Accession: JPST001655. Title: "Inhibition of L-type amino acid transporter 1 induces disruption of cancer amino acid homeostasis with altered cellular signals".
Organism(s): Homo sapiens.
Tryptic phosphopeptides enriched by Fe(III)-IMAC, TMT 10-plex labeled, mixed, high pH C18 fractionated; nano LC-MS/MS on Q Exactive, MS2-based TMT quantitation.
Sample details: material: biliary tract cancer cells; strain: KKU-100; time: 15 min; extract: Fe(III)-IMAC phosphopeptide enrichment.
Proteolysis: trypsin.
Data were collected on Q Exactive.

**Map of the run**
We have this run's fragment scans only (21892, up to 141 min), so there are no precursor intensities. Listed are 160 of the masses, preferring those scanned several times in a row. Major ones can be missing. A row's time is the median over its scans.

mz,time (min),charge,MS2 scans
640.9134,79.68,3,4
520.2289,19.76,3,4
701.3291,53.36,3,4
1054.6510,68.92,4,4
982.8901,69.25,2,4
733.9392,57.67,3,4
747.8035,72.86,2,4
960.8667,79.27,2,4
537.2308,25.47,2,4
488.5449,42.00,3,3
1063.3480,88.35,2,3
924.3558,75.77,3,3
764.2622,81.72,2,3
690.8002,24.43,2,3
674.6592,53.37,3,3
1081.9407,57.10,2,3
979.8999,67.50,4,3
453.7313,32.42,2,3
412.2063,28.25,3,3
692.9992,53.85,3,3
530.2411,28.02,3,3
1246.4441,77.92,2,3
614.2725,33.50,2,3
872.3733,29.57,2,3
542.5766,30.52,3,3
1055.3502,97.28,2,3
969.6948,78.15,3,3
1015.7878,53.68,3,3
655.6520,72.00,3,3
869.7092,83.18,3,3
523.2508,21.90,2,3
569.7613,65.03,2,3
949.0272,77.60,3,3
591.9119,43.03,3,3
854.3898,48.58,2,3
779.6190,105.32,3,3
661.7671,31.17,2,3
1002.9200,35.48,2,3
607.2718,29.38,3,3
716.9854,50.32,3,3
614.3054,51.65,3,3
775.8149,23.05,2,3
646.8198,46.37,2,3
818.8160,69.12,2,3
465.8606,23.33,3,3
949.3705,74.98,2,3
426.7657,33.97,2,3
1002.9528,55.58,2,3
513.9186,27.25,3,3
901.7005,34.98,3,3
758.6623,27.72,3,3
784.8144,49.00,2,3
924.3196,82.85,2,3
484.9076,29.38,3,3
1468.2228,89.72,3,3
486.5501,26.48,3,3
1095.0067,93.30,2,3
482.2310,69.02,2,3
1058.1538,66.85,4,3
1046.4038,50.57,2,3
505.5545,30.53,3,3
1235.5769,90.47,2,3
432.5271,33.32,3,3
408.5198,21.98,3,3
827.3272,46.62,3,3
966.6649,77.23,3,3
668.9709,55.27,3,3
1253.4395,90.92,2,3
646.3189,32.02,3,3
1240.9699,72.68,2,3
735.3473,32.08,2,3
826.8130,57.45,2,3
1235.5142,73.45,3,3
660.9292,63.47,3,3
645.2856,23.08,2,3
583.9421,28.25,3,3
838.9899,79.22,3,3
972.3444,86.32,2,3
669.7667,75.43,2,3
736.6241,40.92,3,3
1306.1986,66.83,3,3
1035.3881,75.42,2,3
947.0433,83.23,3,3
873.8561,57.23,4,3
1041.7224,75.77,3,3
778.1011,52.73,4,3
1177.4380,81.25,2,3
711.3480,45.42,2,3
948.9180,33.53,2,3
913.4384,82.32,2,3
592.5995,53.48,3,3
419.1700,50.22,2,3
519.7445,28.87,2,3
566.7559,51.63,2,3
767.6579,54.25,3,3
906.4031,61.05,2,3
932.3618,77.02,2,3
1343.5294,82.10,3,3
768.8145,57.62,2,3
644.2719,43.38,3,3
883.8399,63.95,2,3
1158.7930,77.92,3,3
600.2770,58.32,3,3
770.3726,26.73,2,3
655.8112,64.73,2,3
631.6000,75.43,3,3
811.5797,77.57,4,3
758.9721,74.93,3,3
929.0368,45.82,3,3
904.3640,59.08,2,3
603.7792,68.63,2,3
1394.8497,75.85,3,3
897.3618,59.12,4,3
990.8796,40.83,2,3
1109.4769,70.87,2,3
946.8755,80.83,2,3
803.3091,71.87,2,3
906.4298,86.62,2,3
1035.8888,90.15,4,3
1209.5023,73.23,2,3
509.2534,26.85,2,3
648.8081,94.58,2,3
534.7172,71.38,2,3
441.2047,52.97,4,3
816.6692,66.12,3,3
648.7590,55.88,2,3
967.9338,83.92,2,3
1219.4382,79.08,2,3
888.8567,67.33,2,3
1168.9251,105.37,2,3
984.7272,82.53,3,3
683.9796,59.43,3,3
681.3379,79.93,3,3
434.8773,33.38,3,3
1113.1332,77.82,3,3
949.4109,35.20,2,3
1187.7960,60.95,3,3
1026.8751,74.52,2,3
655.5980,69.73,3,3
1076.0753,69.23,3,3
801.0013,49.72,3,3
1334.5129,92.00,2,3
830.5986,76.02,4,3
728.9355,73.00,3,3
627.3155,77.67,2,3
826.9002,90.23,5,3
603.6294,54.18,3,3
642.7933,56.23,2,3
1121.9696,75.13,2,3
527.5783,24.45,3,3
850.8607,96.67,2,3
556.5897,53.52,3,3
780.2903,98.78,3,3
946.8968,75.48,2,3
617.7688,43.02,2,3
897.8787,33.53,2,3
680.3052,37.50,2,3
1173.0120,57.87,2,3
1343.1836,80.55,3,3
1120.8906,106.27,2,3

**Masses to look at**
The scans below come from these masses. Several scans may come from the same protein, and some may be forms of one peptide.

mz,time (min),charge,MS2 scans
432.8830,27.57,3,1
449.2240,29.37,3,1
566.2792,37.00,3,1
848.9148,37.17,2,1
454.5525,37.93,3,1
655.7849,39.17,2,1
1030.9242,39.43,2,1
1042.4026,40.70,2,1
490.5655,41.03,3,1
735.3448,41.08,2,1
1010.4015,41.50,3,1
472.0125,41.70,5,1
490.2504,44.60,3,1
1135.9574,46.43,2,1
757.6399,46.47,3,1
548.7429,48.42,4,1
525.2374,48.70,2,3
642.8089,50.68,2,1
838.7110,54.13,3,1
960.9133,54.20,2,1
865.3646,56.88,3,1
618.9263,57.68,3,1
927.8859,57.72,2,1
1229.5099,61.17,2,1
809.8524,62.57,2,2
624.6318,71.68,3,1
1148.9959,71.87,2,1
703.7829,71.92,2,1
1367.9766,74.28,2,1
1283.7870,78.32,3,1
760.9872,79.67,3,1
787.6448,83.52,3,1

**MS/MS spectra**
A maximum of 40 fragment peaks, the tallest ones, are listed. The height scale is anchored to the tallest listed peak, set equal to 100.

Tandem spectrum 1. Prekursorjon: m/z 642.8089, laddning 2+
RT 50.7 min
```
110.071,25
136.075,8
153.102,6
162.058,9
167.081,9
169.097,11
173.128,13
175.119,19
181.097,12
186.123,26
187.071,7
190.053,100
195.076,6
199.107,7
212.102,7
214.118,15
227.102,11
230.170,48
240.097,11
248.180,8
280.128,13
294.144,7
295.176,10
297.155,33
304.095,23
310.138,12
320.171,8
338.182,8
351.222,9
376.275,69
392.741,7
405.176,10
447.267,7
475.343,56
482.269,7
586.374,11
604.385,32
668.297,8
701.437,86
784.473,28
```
Rank 1: (+42.01)-M(+15.99)NVT(+79.97)PEVK(+229.16)
Est. probability: 99%
Next best: none found
Source protein: G patch domain-containing protein 4 (GPATCH4, Q5T3I0)
Assignments:
m/z 162.06: a(1)
m/z 186.12: internal NV-28
m/z 190.05: b(1)
m/z 199.11: internal PE-28
m/z 214.12: internal NV
m/z 227.10: internal PE
m/z 230.17: whole tag
m/z 240.10: b(2)-64
m/z 304.10: b(2)
m/z 351.22: y(4)(2+)
m/z 376.28: y(1)
m/z 392.74: y(5)-98(2+)
m/z 475.34: y(2)
m/z 586.37: y(3)-18
m/z 604.39: y(3)
m/z 701.44: y(4)
m/z 784.47: y(5)-98

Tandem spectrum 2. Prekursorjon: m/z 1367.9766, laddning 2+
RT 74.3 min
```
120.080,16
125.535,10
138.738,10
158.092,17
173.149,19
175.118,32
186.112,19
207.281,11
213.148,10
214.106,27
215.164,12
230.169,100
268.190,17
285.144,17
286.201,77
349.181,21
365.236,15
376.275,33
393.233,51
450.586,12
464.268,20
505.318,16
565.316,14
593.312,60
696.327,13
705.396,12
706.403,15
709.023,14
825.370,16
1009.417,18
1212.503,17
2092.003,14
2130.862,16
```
Rank 1: (+229.16)-YAEIS(+79.97)S(+79.97)DEDNDS(+79.97)DEAFESSR
Est. probability: 80%
Next best: none found
Source protein: Nipped-B-like protein (NIPBL, Q6KC79), if the peptide is right
Assignments:
m/z 120.08: immonium F
m/z 158.09: y(1)-17
m/z 175.12: y(1)
m/z 230.17: whole tag
m/z 349.18: y(3)
m/z 365.24: a(1)
m/z 393.23: b(1)
m/z 464.27: b(2)
m/z 565.32: a(3)
m/z 593.31: b(3)
m/z 696.33: y(6)
m/z 706.40: b(4)
m/z 825.37: y(7)
m/z 1009.42: y(9)-98

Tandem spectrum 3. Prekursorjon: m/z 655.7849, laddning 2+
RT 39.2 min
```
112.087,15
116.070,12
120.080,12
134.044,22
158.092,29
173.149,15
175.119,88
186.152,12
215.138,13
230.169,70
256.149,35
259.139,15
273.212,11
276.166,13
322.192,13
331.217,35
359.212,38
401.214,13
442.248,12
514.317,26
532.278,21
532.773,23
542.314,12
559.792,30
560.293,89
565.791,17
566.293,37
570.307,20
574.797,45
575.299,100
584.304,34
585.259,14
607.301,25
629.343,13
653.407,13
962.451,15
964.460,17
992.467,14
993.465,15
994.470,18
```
Rank 1: (+229.16)-EM(+15.99)QS(+79.97)SFTR
Est. probability: 55%
Next best: (+229.16)-EM(+15.99)QSS(+79.97)FTR - 30%
Source protein: BRCA1-A complex subunit RAP80 (UIMC1, Q96RL1)
Assignments, taking the likeliest candidate:
m/z 112.09: immonium R-17
m/z 120.08: immonium F
m/z 158.09: y(1)-17
m/z 175.12: y(1)
m/z 230.17: whole tag
m/z 259.14: y(2)-17
m/z 276.17: y(2)
m/z 331.22: a(1)
m/z 359.21: b(1)
m/z 442.25: b(2)-64
m/z 570.31: b(3)-64

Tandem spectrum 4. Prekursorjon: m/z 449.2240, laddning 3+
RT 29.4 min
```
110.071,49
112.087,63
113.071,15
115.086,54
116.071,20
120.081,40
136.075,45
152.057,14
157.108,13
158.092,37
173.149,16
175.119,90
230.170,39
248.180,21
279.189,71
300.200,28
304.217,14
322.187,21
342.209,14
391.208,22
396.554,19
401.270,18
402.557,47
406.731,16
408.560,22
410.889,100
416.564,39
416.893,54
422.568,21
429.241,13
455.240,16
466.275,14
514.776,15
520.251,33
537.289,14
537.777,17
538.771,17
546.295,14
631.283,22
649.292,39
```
Rank 1: (+229.16)-GRREES(+79.97)FR
Est. probability: 99%
Next best: none found
Source protein: pre-mRNA 3' end processing protein WDR33 (WDR33, Q9C0J8)
Assignments:
m/z 112.09: immonium R-17
m/z 120.08: immonium F
m/z 157.11: y(1)-18
m/z 158.09: y(1)-17
m/z 175.12: y(1)
m/z 230.17: whole tag
m/z 300.20: b(3)(2+)
m/z 322.19: y(2)
m/z 391.21: y(3)-98
m/z 416.56: p-98(3+)
m/z 429.24: b(5)(2+)
m/z 520.25: y(4)-98
m/z 537.29: b(7)-98(2+)
m/z 649.29: y(5)-98

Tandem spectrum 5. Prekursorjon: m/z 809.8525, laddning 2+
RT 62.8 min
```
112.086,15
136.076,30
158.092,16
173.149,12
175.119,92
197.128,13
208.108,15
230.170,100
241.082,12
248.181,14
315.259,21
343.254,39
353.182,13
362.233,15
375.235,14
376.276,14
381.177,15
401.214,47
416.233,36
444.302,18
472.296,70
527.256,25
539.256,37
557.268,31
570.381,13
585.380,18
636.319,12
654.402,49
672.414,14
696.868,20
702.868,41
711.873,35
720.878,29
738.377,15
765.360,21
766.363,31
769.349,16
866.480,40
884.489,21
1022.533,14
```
Rank 1: (+229.16)-LEIS(+79.97)PDSS(+79.97)PER
Est. probability: 90%
Next best: (+229.16)-LEIS(+79.97)PDS(+79.97)SPER - 10%
Source protein: Plakophilin-2 (PKP2, Q99959)
Assignments, taking the likeliest candidate:
m/z 112.09: immonium R-17
m/z 158.09: y(1)-17
m/z 175.12: y(1)
m/z 230.17: whole tag
m/z 315.26: a(1)
m/z 343.25: b(1)
m/z 401.21: y(3)
m/z 444.30: a(2)
m/z 472.30: b(2)
m/z 557.27: y(5)-98
m/z 585.38: b(3)
m/z 654.40: b(4)-98
m/z 769.35: y(7)-98
m/z 866.48: b(6)-98

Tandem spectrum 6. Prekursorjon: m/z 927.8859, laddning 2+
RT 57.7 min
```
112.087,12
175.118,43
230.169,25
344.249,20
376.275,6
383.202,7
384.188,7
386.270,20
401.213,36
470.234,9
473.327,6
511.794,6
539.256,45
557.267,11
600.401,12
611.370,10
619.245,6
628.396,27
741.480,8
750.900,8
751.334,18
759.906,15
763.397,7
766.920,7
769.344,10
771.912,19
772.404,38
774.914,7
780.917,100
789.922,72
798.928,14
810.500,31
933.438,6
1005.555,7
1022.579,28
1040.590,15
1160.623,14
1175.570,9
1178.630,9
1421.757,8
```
Rank 1: (+229.16)-RLEIS(+79.97)PDS(+79.97)S(+79.97)PER
Est. probability: 98%
Next best: none found
Source protein: Plakophilin-2 (PKP2, Q99959)
Assignments:
m/z 112.09: immonium R-17
m/z 175.12: y(1)
m/z 230.17: whole tag
m/z 383.20: y(3)-18
m/z 384.19: y(3)-17
m/z 386.27: b(1)
m/z 401.21: y(3)
m/z 470.23: y(4)-98
m/z 511.79: b(7)-98(2+)
m/z 600.40: a(3)
m/z 611.37: b(3)-17
m/z 628.40: b(3)
m/z 741.48: b(4)
m/z 810.50: b(5)-98
m/z 1022.58: b(7)-98

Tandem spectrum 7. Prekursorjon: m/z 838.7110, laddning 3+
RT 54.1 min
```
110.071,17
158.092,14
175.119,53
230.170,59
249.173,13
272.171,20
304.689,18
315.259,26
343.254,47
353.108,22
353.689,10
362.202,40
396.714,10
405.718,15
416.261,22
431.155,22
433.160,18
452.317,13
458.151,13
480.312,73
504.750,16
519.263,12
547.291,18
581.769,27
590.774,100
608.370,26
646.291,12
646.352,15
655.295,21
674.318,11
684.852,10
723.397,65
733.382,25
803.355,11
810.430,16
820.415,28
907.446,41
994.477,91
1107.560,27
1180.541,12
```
Rank 1: (+229.16)-IHQDSES(+79.97)GDELSSSSTEQIR
Est. probability: 95%
Next best: none found
Source protein: Rho GTPase-activating protein 12 (ARHGAP12, Q8IWW6)
Assignments:
m/z 110.07: immonium H
m/z 158.09: y(1)-17
m/z 175.12: y(1)
m/z 230.17: whole tag
m/z 304.69: b(3)(2+)
m/z 315.26: a(1)
m/z 343.25: b(1)
m/z 353.69: b(4)-17(2+)
m/z 362.20: b(4)(2+)
m/z 396.71: b(5)-18(2+)
m/z 405.72: b(5)(2+)
m/z 416.26: y(3)
m/z 452.32: a(2)
m/z 480.31: b(2)
m/z 504.75: b(7)-98(2+)
m/z 590.77: b(9)-98(2+)
m/z 608.37: b(3)
m/z 646.35: y(5)
m/z 655.30: b(10)-98(2+)
m/z 723.40: b(4)
m/z 733.38: y(6)
m/z 810.43: b(5)
m/z 820.42: y(7)
m/z 907.45: y(8)
m/z 994.48: y(9)
m/z 1107.56: y(10)
m/z 1180.54: b(9)-98

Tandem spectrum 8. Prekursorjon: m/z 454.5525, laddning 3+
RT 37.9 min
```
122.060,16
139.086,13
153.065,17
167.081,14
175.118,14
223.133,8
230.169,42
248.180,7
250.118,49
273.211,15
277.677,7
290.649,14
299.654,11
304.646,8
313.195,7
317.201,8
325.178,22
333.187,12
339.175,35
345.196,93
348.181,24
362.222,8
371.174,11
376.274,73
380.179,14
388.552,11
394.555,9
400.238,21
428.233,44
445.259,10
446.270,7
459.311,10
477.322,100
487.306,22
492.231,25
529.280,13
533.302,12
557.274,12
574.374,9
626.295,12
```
Rank 1: (+229.16)-DM(+15.99)ES(+79.97)PTK(+229.16)
Est. probability: 99%
Next best: none found
Source protein: Microtubule-associated protein 4 (MAP4, P27816)
Assignments:
m/z 230.17: whole tag
m/z 317.20: a(1)
m/z 345.20: b(1)
m/z 376.27: y(1)
m/z 428.23: b(2)-64
m/z 459.31: y(2)-18
m/z 477.32: y(2)
m/z 492.23: b(2)
m/z 557.27: b(3)-64
m/z 574.37: y(3)

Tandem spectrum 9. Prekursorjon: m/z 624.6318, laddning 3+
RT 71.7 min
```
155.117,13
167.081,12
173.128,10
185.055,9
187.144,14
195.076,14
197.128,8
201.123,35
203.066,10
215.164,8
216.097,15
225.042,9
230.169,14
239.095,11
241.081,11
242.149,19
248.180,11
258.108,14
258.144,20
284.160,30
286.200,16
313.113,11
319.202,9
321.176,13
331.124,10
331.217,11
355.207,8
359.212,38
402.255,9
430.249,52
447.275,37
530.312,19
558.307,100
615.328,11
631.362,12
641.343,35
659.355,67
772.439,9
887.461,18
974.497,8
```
Rank 1: (+229.16)-EAQTLDSQIQETS(+79.97)I
Est. probability: 75%
Next best: (+229.16)-EAQTLDSQIQET(+79.97)SI - 20%
Source protein: Microtubule-associated protein 4 (MAP4, P27816)
Assignments, taking the likeliest candidate:
m/z 185.06: internal DS-18
m/z 201.12: y(2)-98
m/z 203.07: internal DS
m/z 216.10: internal SQ
m/z 230.17: whole tag
m/z 242.15: internal QI
m/z 258.11: internal QE
m/z 313.11: internal DSQ-18
m/z 331.12: internal DSQ
m/z 331.22: a(1)
m/z 359.21: b(1)
m/z 402.26: a(2)
m/z 430.25: b(2)
m/z 530.31: a(3)
m/z 558.31: b(3)
m/z 631.36: a(4)
m/z 641.34: b(4)-18
m/z 659.36: b(4)
m/z 772.44: b(5)
m/z 887.46: b(6)
m/z 974.50: b(7)

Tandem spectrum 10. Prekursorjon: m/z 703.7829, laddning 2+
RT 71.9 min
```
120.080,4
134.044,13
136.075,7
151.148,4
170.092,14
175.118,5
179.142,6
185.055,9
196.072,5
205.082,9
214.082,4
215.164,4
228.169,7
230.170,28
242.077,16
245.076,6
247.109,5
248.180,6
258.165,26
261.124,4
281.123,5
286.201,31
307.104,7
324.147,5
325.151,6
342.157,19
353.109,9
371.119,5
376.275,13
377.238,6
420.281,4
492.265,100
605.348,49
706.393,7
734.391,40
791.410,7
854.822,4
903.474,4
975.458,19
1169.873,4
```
Rank 1: (+229.16)-FDIEGS(+79.97)DEAD
Est. probability: 99%
Next best: none found
Source protein: Retinoblastoma-associated protein (RB1, P06400)
Assignments:
m/z 120.08: immonium F
m/z 134.04: y(1)
m/z 205.08: y(2)
m/z 230.17: whole tag
m/z 245.08: internal DE
m/z 377.24: b(1)
m/z 492.27: b(2)
m/z 605.35: b(3)
m/z 706.39: a(4)
m/z 734.39: b(4)
m/z 791.41: b(5)
m/z 975.46: b(7)-98

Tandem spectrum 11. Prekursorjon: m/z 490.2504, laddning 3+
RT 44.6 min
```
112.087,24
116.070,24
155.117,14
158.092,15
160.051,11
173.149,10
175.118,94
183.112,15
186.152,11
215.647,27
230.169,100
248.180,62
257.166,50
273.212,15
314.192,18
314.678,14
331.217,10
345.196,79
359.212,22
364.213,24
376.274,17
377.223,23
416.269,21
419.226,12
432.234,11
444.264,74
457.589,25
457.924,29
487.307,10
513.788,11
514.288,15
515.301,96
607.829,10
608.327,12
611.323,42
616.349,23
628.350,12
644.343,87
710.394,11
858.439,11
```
Rank 1: (+229.16)-DVAEVDT(+79.97)VRR
Est. probability: 99%
Next best: none found
Source protein: Plectin (PLEC, Q15149)
Assignments:
m/z 112.09: immonium R-17
m/z 158.09: y(1)-17
m/z 175.12: y(1)
m/z 215.65: y(3)(2+)
m/z 230.17: whole tag
m/z 257.17: y(4)-98(2+)
m/z 314.19: y(2)-17
m/z 314.68: y(5)-98(2+)
m/z 331.22: y(2)
m/z 345.20: b(1)
m/z 364.21: y(6)-98(2+)
m/z 416.27: a(2)
m/z 444.26: b(2)
m/z 457.59: p-98(3+)
m/z 457.92: p-98(3+) M+1
m/z 487.31: a(3)
m/z 513.79: y(9)-98(2+)
m/z 515.30: b(3)
m/z 616.35: a(4)
m/z 628.35: y(5)-98
m/z 644.34: b(4)
m/z 858.44: b(6)

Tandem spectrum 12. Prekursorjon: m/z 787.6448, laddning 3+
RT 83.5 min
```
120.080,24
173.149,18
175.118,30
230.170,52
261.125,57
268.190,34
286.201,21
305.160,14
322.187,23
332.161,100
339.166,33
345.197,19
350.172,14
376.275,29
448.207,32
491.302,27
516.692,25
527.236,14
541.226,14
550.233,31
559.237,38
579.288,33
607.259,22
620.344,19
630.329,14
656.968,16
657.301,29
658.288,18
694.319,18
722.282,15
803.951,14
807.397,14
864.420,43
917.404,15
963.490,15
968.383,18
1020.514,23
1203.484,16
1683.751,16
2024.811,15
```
Rank 1: (+229.16)-DM(+15.99)DDGS(+79.97)DS(+79.97)LGVGLDQEFR
Est. probability: 99%
Next best: none found
Source protein: Ubinuclein-1 (UBN1, Q9NPG3)
Assignments:
m/z 120.08: immonium F
m/z 175.12: y(1)
m/z 230.17: whole tag
m/z 305.16: y(2)-17
m/z 322.19: y(2)
m/z 345.20: b(1)
m/z 579.29: y(4)
m/z 607.26: b(3)
m/z 658.29: b(4)-64
m/z 694.32: y(5)
m/z 722.28: b(4)
m/z 807.40: y(6)
m/z 864.42: y(7)
m/z 963.49: y(8)
m/z 1020.51: y(9)

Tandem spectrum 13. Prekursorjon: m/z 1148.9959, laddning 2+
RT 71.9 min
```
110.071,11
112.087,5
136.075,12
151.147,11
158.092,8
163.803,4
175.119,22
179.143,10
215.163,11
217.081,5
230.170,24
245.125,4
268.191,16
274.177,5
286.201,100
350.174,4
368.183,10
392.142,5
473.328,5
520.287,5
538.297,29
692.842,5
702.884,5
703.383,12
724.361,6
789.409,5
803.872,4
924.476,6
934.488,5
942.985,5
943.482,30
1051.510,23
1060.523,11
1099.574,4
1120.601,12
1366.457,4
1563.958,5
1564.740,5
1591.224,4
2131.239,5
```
Rank 1: unidentified

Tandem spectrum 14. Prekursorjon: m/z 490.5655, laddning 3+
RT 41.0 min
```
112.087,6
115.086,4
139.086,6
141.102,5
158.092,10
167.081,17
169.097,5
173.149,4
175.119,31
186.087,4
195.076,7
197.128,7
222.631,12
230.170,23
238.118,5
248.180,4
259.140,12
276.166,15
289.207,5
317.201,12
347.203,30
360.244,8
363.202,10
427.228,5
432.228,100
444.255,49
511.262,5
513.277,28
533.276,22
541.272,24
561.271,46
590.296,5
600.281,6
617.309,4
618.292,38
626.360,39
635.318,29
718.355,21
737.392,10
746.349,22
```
Rank 1: (+229.16)-SDEGQLS(+79.97)PATR
Est. probability: 99%
Next best: none found
Source protein: Plectin (PLEC, Q15149)
Assignments:
m/z 112.09: immonium R-17
m/z 141.10: internal PA-28
m/z 158.09: y(1)-17
m/z 169.10: internal PA
m/z 175.12: y(1)
m/z 186.09: internal GQ
m/z 222.63: y(4)(2+)
m/z 230.17: whole tag
m/z 259.14: y(2)-17
m/z 276.17: y(2)
m/z 289.21: a(1)
m/z 317.20: b(1)
m/z 347.20: y(3)
m/z 427.23: y(4)-17
m/z 432.23: b(2)
m/z 444.26: y(4)
m/z 513.28: y(5)-98
m/z 533.28: a(3)
m/z 561.27: b(3)
m/z 590.30: a(4)
m/z 600.28: b(4)-18
m/z 618.29: b(4)
m/z 626.36: y(6)-98
m/z 718.36: a(5)
m/z 746.35: b(5)

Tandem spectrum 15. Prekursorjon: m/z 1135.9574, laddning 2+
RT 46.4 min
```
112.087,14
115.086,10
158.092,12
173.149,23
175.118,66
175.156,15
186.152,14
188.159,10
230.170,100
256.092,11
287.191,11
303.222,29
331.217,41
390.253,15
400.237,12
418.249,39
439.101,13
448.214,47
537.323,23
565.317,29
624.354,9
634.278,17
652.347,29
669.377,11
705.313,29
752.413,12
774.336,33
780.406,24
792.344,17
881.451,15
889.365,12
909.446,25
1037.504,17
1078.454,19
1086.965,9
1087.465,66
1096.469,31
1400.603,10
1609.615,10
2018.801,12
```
Rank 1: (+229.16)-TSFSQEQSC(+57.02)DS(+79.97)AGEGSER
Est. probability: 80%
Next best: (+229.16)-TSFSQEQS(+79.97)C(+57.02)DSAGEGSER - 20%
Source protein: Rho GTPase-activating protein 12 (ARHGAP12, Q8IWW6)
Assignments, taking the likeliest candidate:
m/z 112.09: immonium R-17
m/z 158.09: y(1)-17
m/z 175.12: y(1)
m/z 230.17: whole tag
m/z 303.22: a(1)
m/z 331.22: b(1)
m/z 390.25: a(2)
m/z 400.24: b(2)-18
m/z 418.25: b(2)
m/z 448.21: y(4)
m/z 537.32: a(3)
m/z 565.32: b(3)
m/z 624.35: a(4)
m/z 634.28: y(6)
m/z 652.35: b(4)
m/z 705.31: y(7)
m/z 752.41: a(5)
m/z 774.34: y(8)-98
m/z 780.41: b(5)
m/z 881.45: a(6)
m/z 889.37: y(9)-98
m/z 909.45: b(6)
m/z 1037.50: b(7)
m/z 1086.97: p-98(2+)

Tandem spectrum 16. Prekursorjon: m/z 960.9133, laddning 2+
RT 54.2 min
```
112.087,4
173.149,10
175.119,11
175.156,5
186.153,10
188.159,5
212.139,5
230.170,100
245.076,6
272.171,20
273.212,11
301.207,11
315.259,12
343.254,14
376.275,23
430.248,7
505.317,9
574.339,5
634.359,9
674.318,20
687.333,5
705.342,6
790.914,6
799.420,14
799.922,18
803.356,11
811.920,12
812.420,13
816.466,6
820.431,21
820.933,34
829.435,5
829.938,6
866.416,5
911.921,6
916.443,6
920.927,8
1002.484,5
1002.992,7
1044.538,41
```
Rank 1: (+229.16)-IC(+57.02)S(+79.97)DEEEDEEK(+229.16)
Est. probability: 90%
Next best: none found
Source protein: Ubinuclein-1 (UBN1, Q9NPG3)
Assignments:
m/z 230.17: whole tag
m/z 315.26: a(1)
m/z 343.25: b(1)
m/z 376.28: y(1)
m/z 505.32: y(2)
m/z 634.36: y(3)
m/z 687.33: b(4)-98
m/z 911.92: p-98(2+)

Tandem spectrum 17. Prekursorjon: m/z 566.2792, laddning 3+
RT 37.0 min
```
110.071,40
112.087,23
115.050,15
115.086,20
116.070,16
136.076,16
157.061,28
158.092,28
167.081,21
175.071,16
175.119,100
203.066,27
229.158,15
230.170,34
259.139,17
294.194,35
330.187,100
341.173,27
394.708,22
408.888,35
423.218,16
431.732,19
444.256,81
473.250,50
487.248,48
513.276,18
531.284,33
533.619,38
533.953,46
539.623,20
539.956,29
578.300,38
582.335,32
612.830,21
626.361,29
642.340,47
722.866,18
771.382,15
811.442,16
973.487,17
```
Relative to scan 14, the neutral mass is about 227.14 Da heavier. The peaks in common include scan 14's y(1) and y(4). Moved by the same mass: scan 14's b(5) to 973.49 (b(7) here).
Rank 1: (+229.16)-ARSDEGQLS(+79.97)PATR
Est. probability: 99%
Next best: none found
Source protein: Plectin (PLEC, Q15149)
Assignments:
m/z 112.09: immonium R-17
m/z 158.09: y(1)-17
m/z 175.07: internal SD-28
m/z 175.12: y(1)
m/z 203.07: internal SD
m/z 229.16: b(2)(2+)
m/z 230.17: whole tag
m/z 259.14: y(2)-17
m/z 330.19: b(4)(2+)
m/z 394.71: b(5)(2+)
m/z 423.22: b(6)(2+)
m/z 444.26: y(4)
m/z 487.25: b(7)(2+)
m/z 513.28: y(5)-98
m/z 533.62: p-98(3+)
m/z 533.95: p-98(3+) M+1
m/z 578.30: b(9)-98(2+)
m/z 626.36: y(6)-98
m/z 642.34: b(4)-17
m/z 771.38: b(5)-17
m/z 811.44: y(8)-98
m/z 973.49: b(7)

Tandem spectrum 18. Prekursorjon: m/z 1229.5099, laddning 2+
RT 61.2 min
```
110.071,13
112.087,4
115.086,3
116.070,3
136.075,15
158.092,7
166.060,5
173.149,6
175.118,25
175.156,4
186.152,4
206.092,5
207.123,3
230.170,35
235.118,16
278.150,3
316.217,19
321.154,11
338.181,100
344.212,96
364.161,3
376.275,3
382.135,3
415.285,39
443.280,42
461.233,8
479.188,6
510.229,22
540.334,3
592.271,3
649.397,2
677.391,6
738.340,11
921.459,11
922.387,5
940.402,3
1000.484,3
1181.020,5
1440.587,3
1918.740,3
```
Rank 1: (+229.16)-NVPHEDIC(+57.02)EDS(+79.97)DIDGDYR
Est. probability: 99%
Next best: none found
Source protein: Importin subunit alpha-3 (KPNA4, O00629)
Assignments:
m/z 110.07: immonium H
m/z 112.09: immonium R-17
m/z 136.08: immonium Y
m/z 158.09: y(1)-17
m/z 175.12: y(1)
m/z 207.12: internal PH-28
m/z 230.17: whole tag
m/z 235.12: internal PH
m/z 316.22: a(1)
m/z 321.15: y(2)-17
m/z 338.18: y(2)
m/z 344.21: b(1)
m/z 364.16: internal PHE
m/z 382.14: internal HED
m/z 415.29: a(2)
m/z 443.28: b(2)
m/z 479.19: internal PHED
m/z 510.23: y(4)
m/z 540.33: b(3)
m/z 592.27: internal PHEDI
m/z 649.40: a(4)
m/z 677.39: b(4)
m/z 738.34: y(6)
m/z 921.46: b(6)
m/z 922.39: y(8)-98

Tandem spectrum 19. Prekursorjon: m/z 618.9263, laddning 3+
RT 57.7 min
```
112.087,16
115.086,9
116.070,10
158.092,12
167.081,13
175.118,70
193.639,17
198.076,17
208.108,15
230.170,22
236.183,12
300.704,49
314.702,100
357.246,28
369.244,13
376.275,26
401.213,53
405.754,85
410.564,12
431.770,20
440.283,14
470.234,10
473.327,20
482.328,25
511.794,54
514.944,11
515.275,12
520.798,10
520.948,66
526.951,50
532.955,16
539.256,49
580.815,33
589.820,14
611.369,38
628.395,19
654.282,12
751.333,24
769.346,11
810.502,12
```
Same neutral mass as scan 6, in a different charge state and at about the same time. The peaks in common include that scan's b(3), y(1) and y(3).
Rank 1: (+229.16)-RLEIS(+79.97)PDS(+79.97)S(+79.97)PER
Est. probability: 95%
Next best: none found
Source protein: Plakophilin-2 (PKP2, Q99959)
Assignments:
m/z 112.09: immonium R-17
m/z 158.09: y(1)-17
m/z 175.12: y(1)
m/z 193.64: b(1)(2+)
m/z 230.17: whole tag
m/z 314.70: b(3)(2+)
m/z 401.21: y(3)
m/z 405.75: b(5)-98(2+)
m/z 470.23: y(4)-98
m/z 482.33: b(2)-17
m/z 511.79: b(7)-98(2+)
m/z 611.37: b(3)-17
m/z 628.40: b(3)
m/z 810.50: b(5)-98

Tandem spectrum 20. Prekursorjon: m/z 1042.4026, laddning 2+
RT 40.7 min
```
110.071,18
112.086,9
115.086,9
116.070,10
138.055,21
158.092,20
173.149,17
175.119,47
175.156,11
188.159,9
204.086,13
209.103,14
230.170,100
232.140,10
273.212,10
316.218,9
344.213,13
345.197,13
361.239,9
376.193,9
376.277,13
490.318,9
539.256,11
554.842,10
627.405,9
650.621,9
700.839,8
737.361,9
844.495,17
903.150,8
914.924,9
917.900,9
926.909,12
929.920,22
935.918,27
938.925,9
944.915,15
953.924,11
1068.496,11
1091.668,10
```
Rank 1: (+229.16)-NQGGY(+79.97)GGS(+79.97)SSSSSYGSGR
Est. probability: 10%
Next best: (+229.16)-NQGGY(+79.97)GGSSSSSS(+79.97)YGSGR - 10%; (+229.16)-NQGGY(+79.97)GGSS(+79.97)SSSSYGSGR - 10%; (+229.16)-NQGGY(+79.97)GGSSSS(+79.97)SSYGSGR - 10%
Source protein: Heterogeneous nuclear ribonucleoprotein A1 (HNRNPA1, P09651) (or a close relative), if the peptide is right
Assignments, taking the likeliest candidate:
m/z 112.09: immonium R-17
m/z 158.09: y(1)-17
m/z 175.12: y(1)
m/z 230.17: whole tag
m/z 232.14: y(2)
m/z 316.22: a(1)
m/z 344.21: b(1)
m/z 376.19: y(4)
m/z 539.26: y(5)

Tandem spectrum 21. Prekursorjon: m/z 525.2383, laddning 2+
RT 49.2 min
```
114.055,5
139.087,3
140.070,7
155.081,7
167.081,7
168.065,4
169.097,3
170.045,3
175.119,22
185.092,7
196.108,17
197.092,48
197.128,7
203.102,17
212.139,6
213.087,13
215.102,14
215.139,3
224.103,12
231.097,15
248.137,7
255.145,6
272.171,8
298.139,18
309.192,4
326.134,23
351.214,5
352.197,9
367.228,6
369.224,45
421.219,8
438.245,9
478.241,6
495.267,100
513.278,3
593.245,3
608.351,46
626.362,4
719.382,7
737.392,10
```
Rank 1: (+42.01)-ATEIGS(+79.97)PPR
Est. probability: 99%
Next best: none found
Source protein: pre-mRNA 3' end processing protein WDR33 (WDR33, Q9C0J8)
Assignments:
m/z 114.06: b(1)
m/z 175.12: y(1)
m/z 197.09: b(2)-18
m/z 203.10: internal TE-28
m/z 213.09: internal TE-18
m/z 215.10: b(2)
m/z 231.10: internal TE
m/z 248.14: y(5)-98(2+)
m/z 255.15: y(2)-17
m/z 272.17: y(2)
m/z 326.13: b(3)-18
m/z 351.21: y(3)-18
m/z 352.20: y(3)-17
m/z 369.22: y(3)
m/z 438.25: y(4)-98
m/z 495.27: y(5)-98
m/z 593.25: y(5)
m/z 608.35: y(6)-98
m/z 737.39: y(7)-98

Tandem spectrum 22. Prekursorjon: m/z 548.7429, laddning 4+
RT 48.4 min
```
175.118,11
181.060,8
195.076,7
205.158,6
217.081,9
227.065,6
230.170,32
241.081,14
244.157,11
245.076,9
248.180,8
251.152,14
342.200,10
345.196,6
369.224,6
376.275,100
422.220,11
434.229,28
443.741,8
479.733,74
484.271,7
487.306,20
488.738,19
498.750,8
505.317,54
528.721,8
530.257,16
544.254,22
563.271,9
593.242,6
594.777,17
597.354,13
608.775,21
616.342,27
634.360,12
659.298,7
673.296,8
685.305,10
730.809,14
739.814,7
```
Relative to scan 16, the neutral mass is about 271.13 Da heavier. Shared peaks include scan 16's y(1), y(2) and y(3).
Rank 1: (+229.16)-DRIC(+57.02)S(+79.97)DEEEDEEK(+229.16)
Est. probability: 99%
Next best: none found
Source protein: Ubinuclein-1 (UBN1, Q9NPG3)
Assignments:
m/z 217.08: internal DE-28
m/z 227.07: internal DE-18
m/z 230.17: whole tag
m/z 244.16: y(2)-18(2+)
m/z 245.08: internal DE
m/z 251.15: b(2)(2+)
m/z 345.20: b(1)
m/z 376.28: y(1)
m/z 422.22: b(5)-98(2+)
m/z 479.73: b(6)-98(2+)
m/z 484.27: b(2)-17
m/z 487.31: y(2)-18
m/z 505.32: y(2)
m/z 528.72: b(6)(2+)
m/z 544.25: b(7)-98(2+)
m/z 593.24: b(7)(2+)
m/z 597.35: b(3)-17
m/z 608.78: b(8)-98(2+)
m/z 616.34: y(3)-18
m/z 634.36: y(3)
m/z 673.30: b(9)-98(2+)
m/z 730.81: b(10)-98(2+)

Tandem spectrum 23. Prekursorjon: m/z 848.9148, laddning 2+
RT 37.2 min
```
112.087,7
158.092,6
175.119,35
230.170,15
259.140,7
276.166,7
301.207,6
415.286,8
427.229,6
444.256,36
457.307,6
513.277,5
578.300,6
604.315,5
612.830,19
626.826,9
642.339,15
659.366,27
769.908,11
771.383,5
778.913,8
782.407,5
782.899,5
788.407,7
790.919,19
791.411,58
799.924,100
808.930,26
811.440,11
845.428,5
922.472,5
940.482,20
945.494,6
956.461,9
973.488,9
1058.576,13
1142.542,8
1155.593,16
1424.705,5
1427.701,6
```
Same neutral mass as scan 17, at another charge and at about the same time. The peaks in common include scan 17's b(7), y(1) and y(4).
Rank 1: (+229.16)-ARSDEGQLS(+79.97)PATR
Est. probability: 99%
Next best: none found
Source protein: Plectin (PLEC, Q15149)
Assignments:
m/z 112.09: immonium R-17
m/z 158.09: y(1)-17
m/z 175.12: y(1)
m/z 230.17: whole tag
m/z 259.14: y(2)-17
m/z 276.17: y(2)
m/z 301.21: b(1)
m/z 427.23: y(4)-17
m/z 444.26: y(4)
m/z 457.31: b(2)
m/z 513.28: y(5)-98
m/z 578.30: b(9)-98(2+)
m/z 626.83: b(10)-98(2+)
m/z 642.34: b(4)-17
m/z 659.37: b(4)
m/z 771.38: b(5)-17
m/z 788.41: b(5)
m/z 799.92: p-98(2+)
m/z 811.44: y(8)-98
m/z 845.43: b(6)
m/z 940.48: y(9)-98
m/z 945.49: a(7)
m/z 956.46: b(7)-17
m/z 973.49: b(7)
m/z 1142.54: y(11)-98
m/z 1155.59: b(9)-98

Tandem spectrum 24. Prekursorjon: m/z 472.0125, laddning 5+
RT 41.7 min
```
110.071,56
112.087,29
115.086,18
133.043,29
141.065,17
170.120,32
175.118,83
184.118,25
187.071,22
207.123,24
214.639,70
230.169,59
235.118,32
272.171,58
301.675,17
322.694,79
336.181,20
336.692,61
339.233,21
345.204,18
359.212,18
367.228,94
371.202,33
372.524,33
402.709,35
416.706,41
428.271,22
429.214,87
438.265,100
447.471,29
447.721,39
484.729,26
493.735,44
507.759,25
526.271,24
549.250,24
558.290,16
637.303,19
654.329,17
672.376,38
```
Rank 1: (+229.16)-HAPHC(+57.02)LS(+79.97)EEEGEQDRPR
Est. probability: 99%
Next best: none found
Source protein: DnaJ homolog subfamily B member 6 (DNAJB6, O75190)
Assignments:
m/z 110.07: immonium H
m/z 112.09: immonium R-17
m/z 133.04: immonium C(cam)
m/z 175.12: y(1)
m/z 184.12: b(1)(2+)
m/z 187.07: internal EG
m/z 207.12: internal PH-28
m/z 214.64: y(3)(2+)
m/z 230.17: whole tag
m/z 235.12: internal PH
m/z 272.17: y(2)
m/z 336.18: y(5)(2+)
m/z 336.69: b(4)(2+)
m/z 339.23: a(1)
m/z 367.23: b(1)
m/z 416.71: b(5)(2+)
m/z 428.27: y(3)
m/z 429.21: y(7)(2+)
m/z 438.27: b(2)
m/z 484.73: y(8)-18(2+)
m/z 493.74: y(8)(2+)
m/z 507.76: b(7)-98(2+)
m/z 526.27: y(4)-17
m/z 549.25: y(9)-18(2+)
m/z 654.33: y(5)-17
m/z 672.38: b(4)

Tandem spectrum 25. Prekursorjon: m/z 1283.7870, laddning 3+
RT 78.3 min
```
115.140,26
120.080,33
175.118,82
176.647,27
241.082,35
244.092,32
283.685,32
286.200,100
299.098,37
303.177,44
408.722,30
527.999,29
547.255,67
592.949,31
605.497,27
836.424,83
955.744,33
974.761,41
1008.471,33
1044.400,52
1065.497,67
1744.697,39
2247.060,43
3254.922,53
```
Rank 1: (+229.16)-SDDTS(+79.97)DDDFM(+15.99)EEGGEEDGGS(+79.97)DGMGGDGSEFLQR via the M+1 peak
Est. probability: 25%
Next best: (+229.16)-SDDT(+79.97)S(+79.97)DDDFM(+15.99)EEGGEEDGGSDGMGGDGSEFLQR via the M+1 peak - 15%; (+229.16)-SDDT(+79.97)SDDDFM(+15.99)EEGGEEDGGS(+79.97)DGMGGDGSEFLQR via the M+1 peak - 10%; (+229.16)-SDDT(+79.97)S(+79.97)DDDFMEEGGEEDGGSDGM(+15.99)GGDGSEFLQR via the M+1 peak - 10%
Source protein: Protein HEXIM1 (HEXIM1, O94992), if the peptide is right
Assignments, taking the likeliest candidate:
m/z 120.08: immonium F
m/z 175.12: y(1)
m/z 244.09: internal EGG
m/z 303.18: y(2)
m/z 547.26: b(3)
m/z 836.42: y(7)
m/z 1008.47: y(9)
m/z 1065.50: y(10)

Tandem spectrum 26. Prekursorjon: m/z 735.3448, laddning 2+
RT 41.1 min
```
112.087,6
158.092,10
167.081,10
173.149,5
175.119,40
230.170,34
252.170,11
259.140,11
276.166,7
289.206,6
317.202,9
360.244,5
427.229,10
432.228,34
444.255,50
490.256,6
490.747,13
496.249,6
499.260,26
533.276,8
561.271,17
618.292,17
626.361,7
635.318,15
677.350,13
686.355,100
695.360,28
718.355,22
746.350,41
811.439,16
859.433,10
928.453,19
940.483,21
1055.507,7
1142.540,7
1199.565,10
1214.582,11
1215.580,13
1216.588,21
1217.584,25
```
Same neutral mass as scan 14, in a different charge state and at about the same time. The peaks in common include that scan's b(1), b(2), b(3), b(4), b(5), y(1), y(2) and y(4).
Rank 1: (+229.16)-SDEGQLS(+79.97)PATR
Est. probability: 99%
Next best: none found
Source protein: Plectin (PLEC, Q15149)
Assignments:
m/z 112.09: immonium R-17
m/z 158.09: y(1)-17
m/z 175.12: y(1)
m/z 230.17: whole tag
m/z 259.14: y(2)-17
m/z 276.17: y(2)
m/z 289.21: a(1)
m/z 317.20: b(1)
m/z 427.23: y(4)-17
m/z 432.23: b(2)
m/z 444.26: y(4)
m/z 533.28: a(3)
m/z 561.27: b(3)
m/z 618.29: b(4)
m/z 626.36: y(6)-98
m/z 686.36: p-98(2+)
m/z 718.36: a(5)
m/z 746.35: b(5)
m/z 811.44: y(8)-98
m/z 859.43: b(6)
m/z 928.45: b(7)-98
m/z 940.48: y(9)-98
m/z 1055.51: y(10)-98

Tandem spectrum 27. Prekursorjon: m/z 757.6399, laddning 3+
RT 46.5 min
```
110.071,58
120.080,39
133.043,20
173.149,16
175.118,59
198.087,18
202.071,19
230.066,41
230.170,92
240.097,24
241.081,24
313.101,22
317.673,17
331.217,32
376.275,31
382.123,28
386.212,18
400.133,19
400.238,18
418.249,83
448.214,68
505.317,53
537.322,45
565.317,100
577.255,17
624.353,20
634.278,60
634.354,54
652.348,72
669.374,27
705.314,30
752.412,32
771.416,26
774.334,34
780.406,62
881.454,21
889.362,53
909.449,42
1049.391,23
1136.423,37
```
Rank 1: (+229.16)-TSFSQEQSC(+57.02)DS(+79.97)AGEGSER
Est. probability: 99%
Next best: none found
Source protein: Rho GTPase-activating protein 12 (ARHGAP12, Q8IWW6)
Assignments:
m/z 120.08: immonium F
m/z 133.04: immonium C(cam)
m/z 175.12: y(1)
m/z 230.17: whole tag
m/z 331.22: b(1)
m/z 400.24: b(2)-18
m/z 418.25: b(2)
m/z 448.21: y(4)
m/z 537.32: a(3)
m/z 565.32: b(3)
m/z 577.26: y(5)
m/z 624.35: a(4)
m/z 634.28: y(6)
m/z 652.35: b(4)
m/z 705.31: y(7)
m/z 752.41: a(5)
m/z 774.33: y(8)-98
m/z 780.41: b(5)
m/z 881.45: a(6)
m/z 889.36: y(9)-98
m/z 909.45: b(6)
m/z 1049.39: y(10)-98
m/z 1136.42: y(11)-98

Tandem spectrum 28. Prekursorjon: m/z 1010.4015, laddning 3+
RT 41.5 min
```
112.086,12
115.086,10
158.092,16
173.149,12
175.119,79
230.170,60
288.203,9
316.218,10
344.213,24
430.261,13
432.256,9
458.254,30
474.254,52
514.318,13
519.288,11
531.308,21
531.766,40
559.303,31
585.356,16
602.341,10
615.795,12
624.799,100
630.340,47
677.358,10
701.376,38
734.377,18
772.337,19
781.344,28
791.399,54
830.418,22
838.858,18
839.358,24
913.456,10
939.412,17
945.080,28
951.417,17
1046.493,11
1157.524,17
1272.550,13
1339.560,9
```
Rank 1: (+229.16)-NNTAAET(+79.97)EDDES(+79.97)DGEDRGGGTSGSLR
Est. probability: 99%
Next best: none found
Source protein: Nipped-B-like protein (NIPBL, Q6KC79)
Assignments:
m/z 112.09: immonium R-17
m/z 158.09: y(1)-17
m/z 175.12: y(1)
m/z 230.17: whole tag
m/z 288.20: y(2)
m/z 316.22: a(1)
m/z 344.21: b(1)
m/z 430.26: a(2)
m/z 432.26: y(4)
m/z 458.25: b(2)
m/z 474.25: y(10)(2+)
m/z 519.29: y(5)
m/z 531.31: a(3)
m/z 531.77: y(11)(2+)
m/z 559.30: b(3)
m/z 602.34: a(4)
m/z 615.80: y(13)-18(2+)
m/z 624.80: y(13)(2+)
m/z 630.34: b(4)
m/z 677.36: y(7)
m/z 701.38: b(5)
m/z 734.38: y(8)
m/z 781.34: y(16)-98(2+)
m/z 791.40: y(9)
m/z 830.42: b(6)
m/z 838.86: y(17)-98(2+)
m/z 839.36: y(17)-98(2+) M+1
m/z 913.46: b(7)-98
m/z 1157.52: b(9)-98
m/z 1272.55: b(10)-98

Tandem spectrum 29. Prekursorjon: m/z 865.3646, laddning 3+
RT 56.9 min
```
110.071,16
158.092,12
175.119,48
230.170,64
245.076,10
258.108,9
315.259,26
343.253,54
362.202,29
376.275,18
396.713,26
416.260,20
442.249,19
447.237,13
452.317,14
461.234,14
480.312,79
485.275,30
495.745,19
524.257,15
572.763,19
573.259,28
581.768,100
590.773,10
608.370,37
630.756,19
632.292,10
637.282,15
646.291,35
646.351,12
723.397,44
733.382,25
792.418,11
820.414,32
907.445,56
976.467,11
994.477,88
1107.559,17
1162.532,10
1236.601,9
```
Relative to scan 7, this peptide measures about 79.96 Da heavier. The peaks in common include scan 7's y(1), y(3), y(5), y(6), y(7), y(8), y(9) and y(10).
Rank 1: (+229.16)-IHQDS(+79.97)ES(+79.97)GDELSSSSTEQIR
Est. probability: 99%
Next best: none found
Source protein: Rho GTPase-activating protein 12 (ARHGAP12, Q8IWW6)
Assignments:
m/z 110.07: immonium H
m/z 158.09: y(1)-17
m/z 175.12: y(1)
m/z 230.17: whole tag
m/z 245.08: internal DE
m/z 258.11: internal EQ
m/z 315.26: a(1)
m/z 343.25: b(1)
m/z 362.20: b(4)(2+)
m/z 396.71: b(5)-98(2+)
m/z 416.26: y(3)
m/z 452.32: a(2)
m/z 461.23: b(6)-98(2+)
m/z 480.31: b(2)
m/z 608.37: b(3)
m/z 630.76: b(9)-98(2+)
m/z 646.35: y(5)
m/z 723.40: b(4)
m/z 733.38: y(6)
m/z 792.42: b(5)-98
m/z 820.41: y(7)
m/z 907.45: y(8)
m/z 976.47: y(9)-18
m/z 994.48: y(9)
m/z 1107.56: y(10)
m/z 1236.60: y(11)

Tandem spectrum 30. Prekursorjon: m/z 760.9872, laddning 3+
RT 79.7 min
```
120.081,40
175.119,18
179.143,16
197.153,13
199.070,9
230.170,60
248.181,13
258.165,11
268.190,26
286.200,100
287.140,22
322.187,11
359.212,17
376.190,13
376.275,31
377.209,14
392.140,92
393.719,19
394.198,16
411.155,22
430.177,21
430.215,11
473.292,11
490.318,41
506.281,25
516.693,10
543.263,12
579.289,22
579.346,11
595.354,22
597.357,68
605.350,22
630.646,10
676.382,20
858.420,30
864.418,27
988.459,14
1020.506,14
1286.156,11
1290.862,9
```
Against scan 12, this peptide measures about 79.97 Da lighter. Shared peaks include that scan's y(1), y(2), y(4), y(7) and y(9).
Rank 1: (+229.16)-DM(+15.99)DDGS(+79.97)DSLGVGLDQEFR
Est. probability: 60%
Next best: (+229.16)-DM(+15.99)DDGSDS(+79.97)LGVGLDQEFR - 25%
Source protein: Ubinuclein-1 (UBN1, Q9NPG3)
Assignments, taking the likeliest candidate:
m/z 120.08: immonium F
m/z 175.12: y(1)
m/z 230.17: whole tag
m/z 322.19: y(2)
m/z 543.26: b(3)-64
m/z 579.29: y(4)
m/z 864.42: y(7)
m/z 1020.51: y(9)

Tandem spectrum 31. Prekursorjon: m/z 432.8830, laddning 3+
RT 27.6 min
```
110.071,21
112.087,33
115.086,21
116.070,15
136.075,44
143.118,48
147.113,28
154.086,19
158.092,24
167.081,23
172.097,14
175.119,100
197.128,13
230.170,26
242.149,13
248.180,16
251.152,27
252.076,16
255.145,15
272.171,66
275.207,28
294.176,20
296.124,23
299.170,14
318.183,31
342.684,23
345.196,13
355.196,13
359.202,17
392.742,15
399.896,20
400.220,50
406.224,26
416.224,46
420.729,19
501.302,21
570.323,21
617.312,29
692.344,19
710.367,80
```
Rank 1: (+229.16)-DRNS(+79.97)VGPSR
Est. probability: 85%
Next best: none found
Source protein: DnaJ homolog subfamily B member 4 (DNAJB4, Q9UDY4)
Assignments:
m/z 112.09: immonium R-17
m/z 158.09: y(1)-17
m/z 175.12: y(1)
m/z 230.17: whole tag
m/z 242.15: b(2)-18(2+)
m/z 251.15: b(2)(2+)
m/z 299.17: b(3)-18(2+)
m/z 342.68: b(4)-98(2+)
m/z 345.20: b(1)
m/z 359.20: y(3)
m/z 400.22: p-98(3+)
m/z 416.22: y(4)
m/z 420.73: b(6)-98(2+)
m/z 501.30: b(2)

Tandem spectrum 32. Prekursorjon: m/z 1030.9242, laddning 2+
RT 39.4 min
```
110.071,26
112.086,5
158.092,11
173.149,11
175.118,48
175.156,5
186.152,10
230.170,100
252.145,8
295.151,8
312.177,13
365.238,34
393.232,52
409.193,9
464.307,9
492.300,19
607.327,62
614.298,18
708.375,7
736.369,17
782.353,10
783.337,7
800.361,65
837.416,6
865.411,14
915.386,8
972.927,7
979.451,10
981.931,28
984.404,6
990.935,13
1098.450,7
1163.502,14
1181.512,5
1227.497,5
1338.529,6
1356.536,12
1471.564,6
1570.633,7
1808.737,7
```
Rank 1: (+229.16)-YVDEENS(+79.97)DGETSNHR
Est. probability: 99%
Next best: none found
Source protein: Protein KRI1 homolog (KRI1, Q8N9T8)
Assignments:
m/z 110.07: immonium H
m/z 112.09: immonium R-17
m/z 158.09: y(1)-17
m/z 175.12: y(1)
m/z 230.17: whole tag
m/z 295.15: y(2)-17
m/z 312.18: y(2)
m/z 365.24: a(1)
m/z 393.23: b(1)
m/z 409.19: y(3)-17
m/z 464.31: a(2)
m/z 492.30: b(2)
m/z 607.33: b(3)
m/z 614.30: y(5)
m/z 708.38: a(4)
m/z 736.37: b(4)
m/z 782.35: y(7)-18
m/z 783.34: y(7)-17
m/z 800.36: y(7)
m/z 837.42: a(5)
m/z 865.41: b(5)
m/z 915.39: y(8)
m/z 979.45: b(6)
m/z 981.93: p-98(2+)
m/z 984.40: y(9)-98
m/z 1098.45: y(10)-98
m/z 1163.50: b(8)-98
m/z 1227.50: y(11)-98
m/z 1356.54: y(12)-98
m/z 1471.56: y(13)-98
m/z 1570.63: y(14)-98

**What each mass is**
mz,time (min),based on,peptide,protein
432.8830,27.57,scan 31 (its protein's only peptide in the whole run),(+229.16)-DRNS(+79.97)VGPSR,DNAJB4 (rests on one peptide)
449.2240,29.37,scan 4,(+229.16)-GRREES(+79.97)FR,WDR33
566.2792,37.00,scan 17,(+229.16)-ARSDEGQLS(+79.97)PATR,PLEC
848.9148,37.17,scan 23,(+229.16)-ARSDEGQLS(+79.97)PATR,PLEC
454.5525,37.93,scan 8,(+229.16)-DM(+15.99)ES(+79.97)PTK(+229.16),MAP4
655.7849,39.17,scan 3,(+229.16)-EM(+15.99)QS(+79.97)SFTR (site uncertain),UIMC1
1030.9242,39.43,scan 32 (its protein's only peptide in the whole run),(+229.16)-YVDEENS(+79.97)DGETSNHR,KRI1 (rests on one peptide)
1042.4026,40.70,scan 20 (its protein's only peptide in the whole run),(+229.16)-NQGGY(+79.97)GGS(+79.97)SSSSSYGSGR (only a guess),"HNRNPA1 (or a close relative), if the peptide is right (rests on one peptide)"
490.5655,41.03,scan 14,(+229.16)-SDEGQLS(+79.97)PATR,PLEC
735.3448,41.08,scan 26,(+229.16)-SDEGQLS(+79.97)PATR,PLEC
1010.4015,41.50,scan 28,(+229.16)-NNTAAET(+79.97)EDDES(+79.97)DGEDRGGGTSGSLR,NIPBL
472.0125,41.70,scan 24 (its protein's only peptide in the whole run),(+229.16)-HAPHC(+57.02)LS(+79.97)EEEGEQDRPR,DNAJB6 (rests on one peptide)
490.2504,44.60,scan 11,(+229.16)-DVAEVDT(+79.97)VRR,PLEC
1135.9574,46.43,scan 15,(+229.16)-TSFSQEQSC(+57.02)DS(+79.97)AGEGSER (site uncertain),ARHGAP12
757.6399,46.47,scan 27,(+229.16)-TSFSQEQSC(+57.02)DS(+79.97)AGEGSER,ARHGAP12
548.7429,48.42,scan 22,(+229.16)-DRIC(+57.02)S(+79.97)DEEEDEEK(+229.16),UBN1
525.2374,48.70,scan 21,(+42.01)-ATEIGS(+79.97)PPR,WDR33
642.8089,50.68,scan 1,(+42.01)-M(+15.99)NVT(+79.97)PEVK(+229.16),GPATCH4
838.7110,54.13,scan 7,(+229.16)-IHQDSES(+79.97)GDELSSSSTEQIR,ARHGAP12
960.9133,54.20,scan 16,(+229.16)-IC(+57.02)S(+79.97)DEEEDEEK(+229.16),UBN1
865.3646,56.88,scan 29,(+229.16)-IHQDS(+79.97)ES(+79.97)GDELSSSSTEQIR,ARHGAP12
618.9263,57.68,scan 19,(+229.16)-RLEIS(+79.97)PDS(+79.97)S(+79.97)PER,PKP2
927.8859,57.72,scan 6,(+229.16)-RLEIS(+79.97)PDS(+79.97)S(+79.97)PER,PKP2
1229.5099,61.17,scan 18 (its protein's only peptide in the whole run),(+229.16)-NVPHEDIC(+57.02)EDS(+79.97)DIDGDYR,KPNA4 (rests on one peptide)
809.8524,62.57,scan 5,(+229.16)-LEIS(+79.97)PDSS(+79.97)PER (site uncertain),PKP2
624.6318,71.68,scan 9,(+229.16)-EAQTLDSQIQETS(+79.97)I (site uncertain),MAP4
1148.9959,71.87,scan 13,unknown,-
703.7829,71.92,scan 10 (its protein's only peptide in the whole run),(+229.16)-FDIEGS(+79.97)DEAD,RB1 (rests on one peptide)
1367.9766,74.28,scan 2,(+229.16)-YAEIS(+79.97)S(+79.97)DEDNDS(+79.97)DEAFESSR (uncertain),"NIPBL, if the peptide is right"
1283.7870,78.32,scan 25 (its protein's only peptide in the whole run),(+229.16)-SDDTS(+79.97)DDDFM(+15.99)EEGGEEDGGS(+79.97)DGMGGDGSEFLQR via the M+1 peak (only a guess),"HEXIM1, if the peptide is right (rests on one peptide)"
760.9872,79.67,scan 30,(+229.16)-DM(+15.99)DDGS(+79.97)DSLGVGLDQEFR (site uncertain),UBN1
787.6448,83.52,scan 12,(+229.16)-DM(+15.99)DDGS(+79.97)DS(+79.97)LGVGLDQEFR,UBN1

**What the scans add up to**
- Scans 4 and 21: 2 peptides of pre-mRNA 3' end processing protein WDR33 (WDR33, Q9C0J8). These scans cover residues 2-10 and 1098-1105 of its 1336 residues.
- Scans 5, 6 and 19: 2 peptides of Plakophilin-2 (PKP2, Q99959). These scans cover residues 147-158 of its 881 residues.
- Scans 7, 15, 27 and 29: 2 peptides of Rho GTPase-activating protein 12 (ARHGAP12, Q8IWW6). These scans cover residues 191-228 of its 846 residues.
- Scans 8 and 9: 2 peptides of Microtubule-associated protein 4 (MAP4, P27816). These scans cover residues 277-283 and 1139-1152 of its 1152 residues.
- Scans 11, 14, 17, 23 and 26: 3 peptides of Plectin (PLEC, Q15149). These scans cover residues 712-724 and 3146-3155 of its 4684 residues.
- Scans 12, 16, 22 and 30: 3 peptides of Ubinuclein-1 (UBN1, Q9NPG3). These scans cover residues 331-348 and 489-501 of its 1134 residues.